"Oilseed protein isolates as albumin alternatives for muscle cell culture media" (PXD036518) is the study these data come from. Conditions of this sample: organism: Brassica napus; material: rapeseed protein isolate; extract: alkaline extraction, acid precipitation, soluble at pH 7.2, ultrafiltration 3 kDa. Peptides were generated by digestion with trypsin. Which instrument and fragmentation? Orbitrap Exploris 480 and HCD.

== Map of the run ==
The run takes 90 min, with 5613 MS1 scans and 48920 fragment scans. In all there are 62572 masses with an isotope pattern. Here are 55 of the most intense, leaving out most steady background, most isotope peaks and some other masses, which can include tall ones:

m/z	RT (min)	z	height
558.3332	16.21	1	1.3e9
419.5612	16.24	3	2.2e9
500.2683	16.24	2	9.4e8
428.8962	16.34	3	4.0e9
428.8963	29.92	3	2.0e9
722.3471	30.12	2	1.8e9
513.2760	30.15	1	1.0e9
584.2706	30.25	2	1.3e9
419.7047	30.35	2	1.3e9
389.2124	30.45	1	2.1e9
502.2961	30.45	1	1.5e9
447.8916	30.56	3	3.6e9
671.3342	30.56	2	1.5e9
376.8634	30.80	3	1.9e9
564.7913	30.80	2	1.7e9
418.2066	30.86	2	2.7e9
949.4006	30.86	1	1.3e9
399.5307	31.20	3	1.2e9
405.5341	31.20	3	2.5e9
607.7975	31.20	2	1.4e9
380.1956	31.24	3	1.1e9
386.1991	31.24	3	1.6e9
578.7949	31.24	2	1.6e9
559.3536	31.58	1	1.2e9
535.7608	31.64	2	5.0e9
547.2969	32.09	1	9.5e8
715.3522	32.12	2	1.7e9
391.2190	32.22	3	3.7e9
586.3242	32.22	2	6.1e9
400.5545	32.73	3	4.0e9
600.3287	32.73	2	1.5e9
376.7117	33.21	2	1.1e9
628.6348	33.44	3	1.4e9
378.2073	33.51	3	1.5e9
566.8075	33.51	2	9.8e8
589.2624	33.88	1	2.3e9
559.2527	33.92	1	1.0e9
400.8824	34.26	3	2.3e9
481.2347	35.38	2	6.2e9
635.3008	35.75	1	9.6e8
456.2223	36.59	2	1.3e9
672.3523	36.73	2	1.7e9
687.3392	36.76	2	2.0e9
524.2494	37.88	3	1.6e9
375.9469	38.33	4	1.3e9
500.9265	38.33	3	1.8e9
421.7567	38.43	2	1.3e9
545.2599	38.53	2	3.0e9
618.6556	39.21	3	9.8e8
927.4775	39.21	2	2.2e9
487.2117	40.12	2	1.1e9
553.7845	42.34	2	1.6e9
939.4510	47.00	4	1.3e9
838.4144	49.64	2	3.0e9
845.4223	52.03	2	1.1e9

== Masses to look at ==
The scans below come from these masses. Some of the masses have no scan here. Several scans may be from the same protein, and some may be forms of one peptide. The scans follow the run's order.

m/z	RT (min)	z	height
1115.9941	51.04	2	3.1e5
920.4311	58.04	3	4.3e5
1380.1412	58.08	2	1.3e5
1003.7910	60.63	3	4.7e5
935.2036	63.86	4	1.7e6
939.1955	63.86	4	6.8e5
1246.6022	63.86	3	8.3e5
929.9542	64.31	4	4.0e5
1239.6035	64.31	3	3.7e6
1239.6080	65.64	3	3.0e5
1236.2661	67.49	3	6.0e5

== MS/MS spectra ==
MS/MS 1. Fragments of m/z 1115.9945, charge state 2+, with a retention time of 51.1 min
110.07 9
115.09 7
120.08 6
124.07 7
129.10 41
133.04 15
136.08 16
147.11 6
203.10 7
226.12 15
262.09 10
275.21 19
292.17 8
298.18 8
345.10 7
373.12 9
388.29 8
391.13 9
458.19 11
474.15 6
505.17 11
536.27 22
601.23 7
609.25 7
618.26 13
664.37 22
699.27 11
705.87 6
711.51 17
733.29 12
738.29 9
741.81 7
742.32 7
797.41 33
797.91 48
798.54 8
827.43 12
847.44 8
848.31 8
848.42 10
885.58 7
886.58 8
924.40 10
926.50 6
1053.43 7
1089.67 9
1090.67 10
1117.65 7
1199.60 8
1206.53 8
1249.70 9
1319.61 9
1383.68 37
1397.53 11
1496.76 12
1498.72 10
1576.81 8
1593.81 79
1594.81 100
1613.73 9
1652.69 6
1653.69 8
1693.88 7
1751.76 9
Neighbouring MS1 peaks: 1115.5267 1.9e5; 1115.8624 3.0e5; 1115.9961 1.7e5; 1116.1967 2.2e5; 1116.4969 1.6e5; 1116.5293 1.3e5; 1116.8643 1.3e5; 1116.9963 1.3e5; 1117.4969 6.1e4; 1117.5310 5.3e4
Proposed peptide: C(cam)TENLDDPSSADVYKPSLGY, 99%
Protein: Cruciferin CRU4 (CRU4, P33522)
Interpreted peaks:
133.04: a1
136.08: imm Y
262.09: b2
298.18: internal PSL
373.12: b3-18
391.13: b3
458.19: internal NLDD
505.17: b4
536.27: y5
601.23: b5-17
618.26: b5
664.37: y6
733.29: b6
827.43: y7
848.31: b7
926.50: y8
1199.60: y11
1383.68: y13
1498.72: y14
1613.73: y15

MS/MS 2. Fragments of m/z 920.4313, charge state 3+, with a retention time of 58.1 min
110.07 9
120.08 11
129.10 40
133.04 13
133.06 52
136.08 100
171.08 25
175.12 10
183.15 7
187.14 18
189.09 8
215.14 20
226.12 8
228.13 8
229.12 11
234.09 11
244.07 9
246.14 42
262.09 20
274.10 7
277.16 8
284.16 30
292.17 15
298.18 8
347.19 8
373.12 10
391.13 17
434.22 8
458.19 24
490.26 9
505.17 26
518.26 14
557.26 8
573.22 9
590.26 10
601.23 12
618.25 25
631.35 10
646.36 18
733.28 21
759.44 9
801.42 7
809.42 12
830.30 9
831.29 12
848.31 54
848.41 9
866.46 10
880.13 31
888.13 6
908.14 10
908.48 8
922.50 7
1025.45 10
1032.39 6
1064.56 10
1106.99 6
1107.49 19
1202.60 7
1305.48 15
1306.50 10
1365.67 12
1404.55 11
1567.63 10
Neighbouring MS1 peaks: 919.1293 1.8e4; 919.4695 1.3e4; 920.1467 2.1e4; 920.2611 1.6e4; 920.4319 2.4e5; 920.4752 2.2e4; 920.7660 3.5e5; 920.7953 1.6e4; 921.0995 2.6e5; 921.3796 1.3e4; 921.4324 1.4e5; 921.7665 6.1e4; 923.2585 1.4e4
Against scan 1, the neutral mass is about 528.30 Da heavier. The peaks in common include scan 1's b2, b3, b4, b5, b6 and b7. Moved by the same mass: that scan's y5 to 1064.56 (y10 here).
Proposed peptide: C(cam)TENLDDPSSADVYKPSLGYISTLN, 99%
Protein: Cruciferin CRU4 (CRU4, P33522)
Interpreted peaks:
133.04: a1
133.06: y1
136.08: imm Y
171.08: internal ST-18
187.14: internal TL-28
189.09: internal ST
215.14: internal TL
228.13: y2-18
229.12: y2-17
234.09: a2
244.07: b2-18
246.14: y2
262.09: b2
274.10: internal SAD
277.16: internal YI
292.17: internal YK
298.18: internal PSL
347.19: y3
373.12: b3-18
391.13: b3
434.22: y4
458.19: internal NLDD
505.17: b4
518.26: internal PSLGY
557.26: internal PSSADV
590.26: a5
601.23: b5-17
618.25: b5
631.35: internal PSLGYI
733.28: b6
830.30: b7-18
831.29: b7-17
848.31: b7
1025.45: b19^2+
1032.39: b9
1064.56: y10
1106.99: b20^2+
1305.48: b12
1404.55: b13
1567.63: b14

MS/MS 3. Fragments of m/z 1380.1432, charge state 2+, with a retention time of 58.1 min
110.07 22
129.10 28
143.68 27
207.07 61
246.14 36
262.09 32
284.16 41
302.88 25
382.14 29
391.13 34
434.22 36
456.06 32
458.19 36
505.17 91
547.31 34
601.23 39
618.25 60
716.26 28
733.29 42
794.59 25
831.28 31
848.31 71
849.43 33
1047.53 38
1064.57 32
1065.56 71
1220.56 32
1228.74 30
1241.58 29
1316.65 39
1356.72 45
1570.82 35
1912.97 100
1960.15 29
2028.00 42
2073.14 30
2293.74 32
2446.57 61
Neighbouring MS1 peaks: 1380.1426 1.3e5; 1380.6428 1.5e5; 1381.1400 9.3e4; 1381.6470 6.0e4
The same neutral mass as scan 2, at another charge and at about the same time. Shared peaks include scan 2's b3, b4, b5, b6, b7, y2, y4 and y10.
Proposed peptide: C(cam)TENLDDPSSADVYKPSLGYISTLN, 90%
Protein: Cruciferin CRU4 (CRU4, P33522)
Interpreted peaks:
246.14: y2
262.09: b2
391.13: b3
434.22: y4
458.19: internal NLDD
505.17: b4
547.31: y5
601.23: b5-17
618.25: b5
716.26: b6-17
733.29: b6
831.28: b7-17
848.31: b7
1047.53: y10-17
1064.57: y10

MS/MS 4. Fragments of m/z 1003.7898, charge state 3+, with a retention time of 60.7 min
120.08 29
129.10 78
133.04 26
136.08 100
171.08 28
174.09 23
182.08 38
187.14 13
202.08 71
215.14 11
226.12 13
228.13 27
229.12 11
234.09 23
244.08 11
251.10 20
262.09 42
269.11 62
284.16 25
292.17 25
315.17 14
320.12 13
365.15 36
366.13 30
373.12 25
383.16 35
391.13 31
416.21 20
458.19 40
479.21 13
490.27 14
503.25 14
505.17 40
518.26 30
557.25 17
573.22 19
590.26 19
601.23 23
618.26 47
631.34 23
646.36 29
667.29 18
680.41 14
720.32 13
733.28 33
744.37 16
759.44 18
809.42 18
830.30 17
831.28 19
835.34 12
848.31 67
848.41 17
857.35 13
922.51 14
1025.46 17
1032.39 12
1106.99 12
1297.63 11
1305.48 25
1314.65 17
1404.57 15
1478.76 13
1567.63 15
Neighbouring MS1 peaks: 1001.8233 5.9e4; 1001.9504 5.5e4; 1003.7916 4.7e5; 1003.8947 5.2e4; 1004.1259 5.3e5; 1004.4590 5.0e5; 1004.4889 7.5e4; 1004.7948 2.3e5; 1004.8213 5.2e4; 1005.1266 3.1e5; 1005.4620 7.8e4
Against scan 2, the neutral mass is about 250.08 Da heavier. The peaks in common include that scan's b6, b7, b9, b12, b13, b14, b19^2+ and b20^2+. Moved by the same mass: scan 2's y10 to 1314.65 (y12 here).
Proposed peptide: C(cam)TENLDDPSSADVYKPSLGYISTLNSY, 99%
Protein: Cruciferin CRU4 (CRU4, P33522)
Interpreted peaks:
133.04: a1
136.08: imm Y
174.09: internal NS-28
182.08: y1
187.14: internal TL-28
202.08: internal NS
215.14: internal TL
228.13: internal NL
229.12: internal LD
234.09: a2
244.08: b2-18
251.10: y2-18
262.09: b2
269.11: y2
292.17: internal YK
315.17: internal LNS
365.15: y3-18
366.13: y3-17
373.12: b3-18
383.16: y3
391.13: b3
416.21: internal STLN
458.19: internal NLDD
479.21: y4-17
505.17: b4
518.26: internal PSLGY
557.25: internal PSSADV
590.26: a5
601.23: b5-17
618.26: b5
631.34: internal PSLGYI
667.29: y6-17
733.28: b6
830.30: b7-18
831.28: b7-17
848.31: b7
1025.46: b19^2+
1032.39: b9
1106.99: b20^2+
1297.63: y12-17
1305.48: b12
1314.65: y12
1404.57: b13
1567.63: b14

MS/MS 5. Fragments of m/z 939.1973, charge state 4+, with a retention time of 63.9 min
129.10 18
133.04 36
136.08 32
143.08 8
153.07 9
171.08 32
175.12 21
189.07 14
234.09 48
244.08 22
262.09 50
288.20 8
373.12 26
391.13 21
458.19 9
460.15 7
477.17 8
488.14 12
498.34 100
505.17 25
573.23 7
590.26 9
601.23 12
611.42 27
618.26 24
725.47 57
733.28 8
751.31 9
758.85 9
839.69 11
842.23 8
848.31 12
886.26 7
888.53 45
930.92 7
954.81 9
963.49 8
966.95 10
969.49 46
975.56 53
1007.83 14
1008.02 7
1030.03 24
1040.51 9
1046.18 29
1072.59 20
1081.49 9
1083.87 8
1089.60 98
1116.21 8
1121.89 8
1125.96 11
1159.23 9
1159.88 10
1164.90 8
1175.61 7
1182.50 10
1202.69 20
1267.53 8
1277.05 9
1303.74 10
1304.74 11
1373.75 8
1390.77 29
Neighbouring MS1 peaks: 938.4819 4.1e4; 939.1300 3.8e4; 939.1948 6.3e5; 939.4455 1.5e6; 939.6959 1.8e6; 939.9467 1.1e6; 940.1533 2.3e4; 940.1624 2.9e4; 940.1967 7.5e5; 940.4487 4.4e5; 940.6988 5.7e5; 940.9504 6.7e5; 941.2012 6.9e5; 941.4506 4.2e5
Proposed peptide: none found

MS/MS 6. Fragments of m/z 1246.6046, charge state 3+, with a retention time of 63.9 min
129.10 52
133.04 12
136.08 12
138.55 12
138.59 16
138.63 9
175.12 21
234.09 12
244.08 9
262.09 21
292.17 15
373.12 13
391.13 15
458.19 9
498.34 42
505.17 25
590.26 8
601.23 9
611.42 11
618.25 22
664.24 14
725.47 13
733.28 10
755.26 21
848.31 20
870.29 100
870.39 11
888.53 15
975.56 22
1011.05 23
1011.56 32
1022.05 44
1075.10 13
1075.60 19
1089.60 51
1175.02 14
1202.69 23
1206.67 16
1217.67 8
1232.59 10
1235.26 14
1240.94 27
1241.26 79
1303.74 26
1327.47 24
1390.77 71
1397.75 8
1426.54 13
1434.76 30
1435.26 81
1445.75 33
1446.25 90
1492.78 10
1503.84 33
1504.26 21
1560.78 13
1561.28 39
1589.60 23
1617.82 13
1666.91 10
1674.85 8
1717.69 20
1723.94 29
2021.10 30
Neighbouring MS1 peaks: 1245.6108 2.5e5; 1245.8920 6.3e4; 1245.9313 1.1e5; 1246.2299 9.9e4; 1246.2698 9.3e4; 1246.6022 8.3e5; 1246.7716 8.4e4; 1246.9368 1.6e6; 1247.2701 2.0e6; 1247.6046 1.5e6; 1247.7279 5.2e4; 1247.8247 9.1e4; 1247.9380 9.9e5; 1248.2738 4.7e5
Compared with scan 4, this peptide measures about 728.44 Da heavier. The peaks in common include scan 4's b2, b3, b4, b5, b6 and b7.
Proposed peptide: C(cam)TENLDDPSSADVYKPSLGYISTLNSYNLPILR plus a sodium ion in place of a proton (+21.982 Da), site not determined, 90%
Protein: Cruciferin CRU4 (CRU4, P33522)
Interpreted peaks:
133.04: a1
136.08: imm Y
175.12: y1
234.09: a2
244.08: b2-18
262.09: b2
292.17: internal YK
373.12: b3-18
391.13: b3
458.19: internal NLDD
498.34: y4
505.17: b4
590.26: a5
601.23: b5-17
611.42: y5
618.25: b5
725.47: y6
733.28: b6
848.31: b7
888.53: y7
975.56: y8
1011.05: y18^2+
1011.56: y18^2+ isotope
1075.10: y19^2+
1075.60: y19^2+ isotope
1089.60: y9
1202.69: y10
1303.74: y11
1327.47: b12
1390.77: y12
1426.54: b13
1445.75: y26^2+
1446.25: y26^2+ isotope
1503.84: y13
1560.78: y28^2+
1561.28: y28^2+ isotope
1589.60: b14
1666.91: y14
1717.69: b15
1723.94: y15
2021.10: y18

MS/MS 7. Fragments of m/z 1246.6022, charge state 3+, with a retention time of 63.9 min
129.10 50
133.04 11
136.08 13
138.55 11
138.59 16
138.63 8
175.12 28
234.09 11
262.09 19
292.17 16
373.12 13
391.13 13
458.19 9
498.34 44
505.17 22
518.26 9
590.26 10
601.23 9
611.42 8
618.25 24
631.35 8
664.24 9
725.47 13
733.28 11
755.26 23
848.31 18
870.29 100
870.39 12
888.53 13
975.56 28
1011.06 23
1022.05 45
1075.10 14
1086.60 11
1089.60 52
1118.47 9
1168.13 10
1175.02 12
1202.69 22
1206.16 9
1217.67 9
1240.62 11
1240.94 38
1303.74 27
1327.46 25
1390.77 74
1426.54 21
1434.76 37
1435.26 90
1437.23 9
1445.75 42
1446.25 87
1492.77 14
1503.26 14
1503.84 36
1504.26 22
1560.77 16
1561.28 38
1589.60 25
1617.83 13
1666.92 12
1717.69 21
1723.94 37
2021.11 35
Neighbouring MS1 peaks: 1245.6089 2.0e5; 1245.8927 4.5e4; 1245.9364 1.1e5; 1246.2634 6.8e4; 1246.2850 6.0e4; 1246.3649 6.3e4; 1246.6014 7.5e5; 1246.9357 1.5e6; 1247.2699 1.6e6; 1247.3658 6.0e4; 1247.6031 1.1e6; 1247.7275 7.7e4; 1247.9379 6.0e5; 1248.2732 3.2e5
The same precursor as scan 6 and at about the same time. The peaks in common include that scan's y13, y14, y15, y18, y18^2+, y19^2+, y26^2+ and y28^2+.
Proposed peptide: C(cam)TENLDDPSSADVYKPSLGYISTLNSYNLPILR + a sodium ion in place of a proton (+21.982 Da) (site open), 90%
Protein: Cruciferin CRU4 (CRU4, P33522)
Interpreted peaks:
133.04: a1
136.08: imm Y
175.12: y1
234.09: a2
262.09: b2
292.17: internal YK
373.12: b3-18
391.13: b3
458.19: internal NLDD
498.34: y4
505.17: b4
518.26: internal PSLGY
590.26: a5
601.23: b5-17
611.42: y5
618.25: b5
631.35: internal PSLGYI
725.47: y6
733.28: b6
848.31: b7
888.53: y7
975.56: y8
1011.06: y18^2+
1075.10: y19^2+
1089.60: y9
1202.69: y10
1206.16: y21^2+
1240.94: precursor-17^3+
1303.74: y11
1327.46: b12
1390.77: y12
1426.54: b13
1437.23: y26-17^2+
1445.75: y26^2+
1446.25: y26^2+ isotope
1503.26: y27^2+
1503.84: y13
1560.77: y28^2+
1561.28: y28^2+ isotope
1589.60: b14
1666.92: y14
1717.69: b15
1723.94: y15
2021.11: y18

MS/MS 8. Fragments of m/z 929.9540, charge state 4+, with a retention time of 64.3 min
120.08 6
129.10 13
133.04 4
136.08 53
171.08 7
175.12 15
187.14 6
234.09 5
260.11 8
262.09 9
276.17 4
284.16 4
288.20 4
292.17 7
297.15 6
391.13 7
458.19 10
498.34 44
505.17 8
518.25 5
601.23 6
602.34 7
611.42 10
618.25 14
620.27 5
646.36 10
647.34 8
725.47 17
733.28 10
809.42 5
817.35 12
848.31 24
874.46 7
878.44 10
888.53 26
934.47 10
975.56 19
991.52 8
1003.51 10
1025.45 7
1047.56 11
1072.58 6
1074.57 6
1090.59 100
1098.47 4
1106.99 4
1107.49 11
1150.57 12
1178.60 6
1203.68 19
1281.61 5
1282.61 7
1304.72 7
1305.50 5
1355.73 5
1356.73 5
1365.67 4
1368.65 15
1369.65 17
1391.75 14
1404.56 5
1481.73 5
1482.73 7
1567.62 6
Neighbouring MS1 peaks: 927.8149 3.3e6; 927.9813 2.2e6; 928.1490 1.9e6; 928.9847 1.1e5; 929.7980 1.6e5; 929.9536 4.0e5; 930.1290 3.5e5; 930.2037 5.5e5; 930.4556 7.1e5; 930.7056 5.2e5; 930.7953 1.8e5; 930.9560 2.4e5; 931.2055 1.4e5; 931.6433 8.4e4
Compared with scan 7, this peptide measures about 21.00 Da lighter. Shared peaks include scan 7's b6, b7, y1, y4, y5, y6, y7 and y8.
Proposed peptide: C(cam)TENLDDPSSADVYKPSLGYISTLN(deam)SYNLPILR, 99%
Protein: Cruciferin CRU4 (CRU4, P33522)
Interpreted peaks:
133.04: a1
136.08: imm Y
175.12: y1
234.09: a2
262.09: b2
288.20: y2
292.17: internal YK
391.13: b3
458.19: internal NLDD
498.34: y4
505.17: b4
601.23: b5-17
602.34: y10^2+
611.42: y5
618.25: b5
725.47: y6
733.28: b6
848.31: b7
888.53: y7
975.56: y8
1025.45: b19^2+
1072.58: y9-18
1090.59: y9
1098.47: b20-17^2+
1106.99: b20^2+
1107.49: b20^2+ isotope
1203.68: y10
1304.72: y11
1305.50: b12
1391.75: y12
1404.56: b13
1567.62: b14

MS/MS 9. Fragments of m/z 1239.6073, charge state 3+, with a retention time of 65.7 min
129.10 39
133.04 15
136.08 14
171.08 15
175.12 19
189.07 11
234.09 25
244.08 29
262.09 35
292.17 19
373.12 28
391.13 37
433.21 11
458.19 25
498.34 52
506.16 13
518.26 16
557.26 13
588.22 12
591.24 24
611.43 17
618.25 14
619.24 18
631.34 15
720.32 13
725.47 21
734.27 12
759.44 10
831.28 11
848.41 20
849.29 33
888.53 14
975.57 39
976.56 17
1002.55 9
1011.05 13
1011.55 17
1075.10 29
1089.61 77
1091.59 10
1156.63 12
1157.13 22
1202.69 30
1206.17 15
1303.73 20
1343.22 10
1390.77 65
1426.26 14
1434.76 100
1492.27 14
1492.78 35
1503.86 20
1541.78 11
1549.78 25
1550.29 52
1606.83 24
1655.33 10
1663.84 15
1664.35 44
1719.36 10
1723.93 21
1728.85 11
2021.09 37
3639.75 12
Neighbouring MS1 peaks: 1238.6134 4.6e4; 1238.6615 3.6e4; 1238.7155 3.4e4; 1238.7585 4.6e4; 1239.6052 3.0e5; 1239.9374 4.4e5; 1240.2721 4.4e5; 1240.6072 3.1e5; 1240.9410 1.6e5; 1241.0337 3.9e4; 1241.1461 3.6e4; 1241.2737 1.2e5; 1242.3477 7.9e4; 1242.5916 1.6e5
Same neutral mass as scan 8, at another charge. A modification may sit on another residue here, which would move the fragments between the two sites. Recurring here: that scan's b2, b3, y1, y4, y5, y6, y7 and y8.
Proposed peptide: C(cam)TEN(deam)LDDPSSADVYKPSLGYISTLNSYNLPILR, 98%
Protein: Cruciferin CRU4 (CRU4, P33522)
Interpreted peaks:
133.04: a1
136.08: imm Y
175.12: y1
234.09: a2
244.08: b2-18
262.09: b2
292.17: internal YK
373.12: b3-18
391.13: b3
458.19: internal PSSAD
498.34: y4
506.16: b4
518.26: internal PSLGY
557.26: internal PSSADV
591.24: a5
611.43: y5
619.24: b5
631.34: internal PSLGYI
725.47: y6
734.27: b6
831.28: b7-18
849.29: b7
888.53: y7
975.57: y8
1002.55: y18-17^2+
1011.05: y18^2+
1011.55: y18^2+ isotope
1075.10: y19^2+
1089.61: y9
1156.63: y20^2+
1157.13: y20^2+ isotope
1202.69: y10
1206.17: y21^2+
1303.73: y11
1390.77: y12
1426.26: y26-17^2+
1434.76: y26^2+
1492.27: y27^2+
1492.78: y27^2+ isotope
1503.86: y13
1549.78: y28^2+
1550.29: y28^2+ isotope
1655.33: y30-17^2+
1663.84: y30^2+
1664.35: y30^2+ isotope
1719.36: y31-18^2+
1723.93: y15
2021.09: y18

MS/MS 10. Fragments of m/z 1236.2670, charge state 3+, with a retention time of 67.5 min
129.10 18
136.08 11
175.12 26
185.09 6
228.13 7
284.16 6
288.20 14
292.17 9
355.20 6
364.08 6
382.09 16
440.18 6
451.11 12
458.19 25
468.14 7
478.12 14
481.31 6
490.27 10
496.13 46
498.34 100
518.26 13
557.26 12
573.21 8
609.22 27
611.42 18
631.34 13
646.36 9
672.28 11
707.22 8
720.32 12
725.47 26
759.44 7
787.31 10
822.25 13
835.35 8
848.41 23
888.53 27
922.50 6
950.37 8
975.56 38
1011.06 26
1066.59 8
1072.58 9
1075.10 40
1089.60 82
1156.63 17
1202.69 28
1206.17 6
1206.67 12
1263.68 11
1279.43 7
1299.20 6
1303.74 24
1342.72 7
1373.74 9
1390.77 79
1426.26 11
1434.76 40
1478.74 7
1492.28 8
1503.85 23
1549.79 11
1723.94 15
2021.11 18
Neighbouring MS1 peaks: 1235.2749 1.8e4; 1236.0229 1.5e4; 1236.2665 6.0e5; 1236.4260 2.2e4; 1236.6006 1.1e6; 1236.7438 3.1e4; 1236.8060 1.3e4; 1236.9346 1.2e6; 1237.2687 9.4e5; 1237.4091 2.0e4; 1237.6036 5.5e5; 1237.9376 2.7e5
Compared with scan 8, the neutral mass is about 10.01 Da lighter. The peaks in common include scan 8's y1, y2, y4, y5, y6, y7 and y8.
Proposed peptide: C(triox)TENLDDPSSADVYKPSLGYISTLNSYNLPILR, 85% or something unlisted, 15%
Protein: Cruciferin CRU4 (CRU4, P33522)
Interpreted peaks:
136.08: imm Y
175.12: y1
185.09: internal PS
228.13: internal NL
288.20: y2
292.17: internal YK
355.20: internal PSLG
364.08: b3-18
382.09: b3
458.19: internal NLDD
468.14: a4
478.12: b4-18
481.31: y4-17
496.13: b4
498.34: y4
518.26: internal PSLGY
557.26: internal PSSADV
609.22: b5
611.42: y5
631.34: internal PSLGYI
707.22: b6-17
725.47: y6
822.25: b7-17
888.53: y7
975.56: y8
1011.06: y18^2+
1066.59: y19-17^2+
1072.58: y9-17
1075.10: y19^2+
1089.60: y9
1156.63: y20^2+
1202.69: y10
1206.17: y21^2+
1206.67: y21^2+ isotope
1263.68: y22^2+
1279.43: b12-17
1299.20: y23^2+
1303.74: y11
1342.72: y24^2+
1373.74: y12-17
1390.77: y12
1426.26: y26-17^2+
1434.76: y26^2+
1492.28: y27^2+
1503.85: y13
1549.79: y28^2+
1723.94: y15
2021.11: y18

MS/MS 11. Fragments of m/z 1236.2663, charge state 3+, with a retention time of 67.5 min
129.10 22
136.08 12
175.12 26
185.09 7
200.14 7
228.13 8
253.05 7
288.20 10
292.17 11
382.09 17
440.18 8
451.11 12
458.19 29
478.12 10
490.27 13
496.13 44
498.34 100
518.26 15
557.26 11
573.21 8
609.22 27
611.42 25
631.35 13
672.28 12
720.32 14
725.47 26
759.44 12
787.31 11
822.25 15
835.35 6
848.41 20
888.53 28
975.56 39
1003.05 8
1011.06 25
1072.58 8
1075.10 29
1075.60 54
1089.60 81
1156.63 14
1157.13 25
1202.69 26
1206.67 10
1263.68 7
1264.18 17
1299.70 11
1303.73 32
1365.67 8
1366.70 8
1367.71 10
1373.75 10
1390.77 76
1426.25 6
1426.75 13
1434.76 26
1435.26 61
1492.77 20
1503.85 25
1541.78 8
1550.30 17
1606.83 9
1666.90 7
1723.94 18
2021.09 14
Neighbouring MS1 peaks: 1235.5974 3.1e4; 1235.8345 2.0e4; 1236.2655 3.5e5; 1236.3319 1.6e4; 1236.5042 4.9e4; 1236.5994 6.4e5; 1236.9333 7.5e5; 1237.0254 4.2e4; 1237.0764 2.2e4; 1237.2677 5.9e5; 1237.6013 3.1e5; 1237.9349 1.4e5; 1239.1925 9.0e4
The same precursor as scan 10 and at about the same time. Recurring here: scan 10's y13, y15, y18, y18^2+, y19^2+, y20^2+, y22^2+ and y26^2+.
Proposed peptide: C(triox)TENLDDPSSADVYKPSLGYISTLNSYNLPILR, 85% or something unlisted, 15%
Protein: Cruciferin CRU4 (CRU4, P33522)
Interpreted peaks:
136.08: imm Y
175.12: y1
185.09: internal PS
200.14: internal NL-28
228.13: internal NL
253.05: b2
288.20: y2
292.17: internal YK
382.09: b3
458.19: internal NLDD
478.12: b4-18
496.13: b4
498.34: y4
518.26: internal PSLGY
557.26: internal PSSADV
609.22: b5
611.42: y5
631.35: internal PSLGYI
725.47: y6
822.25: b7-17
888.53: y7
975.56: y8
1011.06: y18^2+
1072.58: y9-17
1075.10: y19^2+
1075.60: y19^2+ isotope
1089.60: y9
1156.63: y20^2+
1157.13: y20^2+ isotope
1202.69: y10
1263.68: y22^2+
1264.18: y22^2+ isotope
1303.73: y11
1373.75: y12-17
1390.77: y12
1426.25: y26-17^2+
1426.75: y26-17^2+ isotope
1434.76: y26^2+
1435.26: y26^2+ isotope
1503.85: y13
1666.90: y14
1723.94: y15
2021.09: y18

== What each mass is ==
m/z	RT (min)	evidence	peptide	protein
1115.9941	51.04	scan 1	C(cam)TENLDDPSSADVYKPSLGY	CRU4
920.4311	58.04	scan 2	C(cam)TENLDDPSSADVYKPSLGYISTLN	CRU4
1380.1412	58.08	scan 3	C(cam)TENLDDPSSADVYKPSLGYISTLN	CRU4
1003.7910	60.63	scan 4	C(cam)TENLDDPSSADVYKPSLGYISTLNSY	CRU4
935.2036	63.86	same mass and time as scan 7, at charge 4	C(cam)TENLDDPSSADVYKPSLGYISTLNSYNLPILR and a sodium ion in place of a proton (+21.982 Da), position not fixed by the fragments	CRU4
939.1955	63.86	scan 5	unknown	-
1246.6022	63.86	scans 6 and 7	C(cam)TENLDDPSSADVYKPSLGYISTLNSYNLPILR plus a sodium ion in place of a proton (+21.982 Da), site not determined	CRU4
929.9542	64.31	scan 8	C(cam)TENLDDPSSADVYKPSLGYISTLN(deam)SYNLPILR	CRU4
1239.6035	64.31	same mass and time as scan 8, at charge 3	C(cam)TENLDDPSSADVYKPSLGYISTLN(deam)SYNLPILR	CRU4
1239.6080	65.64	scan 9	C(cam)TEN(deam)LDDPSSADVYKPSLGYISTLNSYNLPILR	CRU4
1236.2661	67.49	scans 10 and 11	C(triox)TENLDDPSSADVYKPSLGYISTLNSYNLPILR	CRU4

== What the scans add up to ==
- Scans 1, 2, 3, 4, 6, 7, 8, 9, 10 and 11: 4 peptides of Cruciferin CRU4 (CRU4, P33522). These scans cover residues 287-319 of its 465 residues.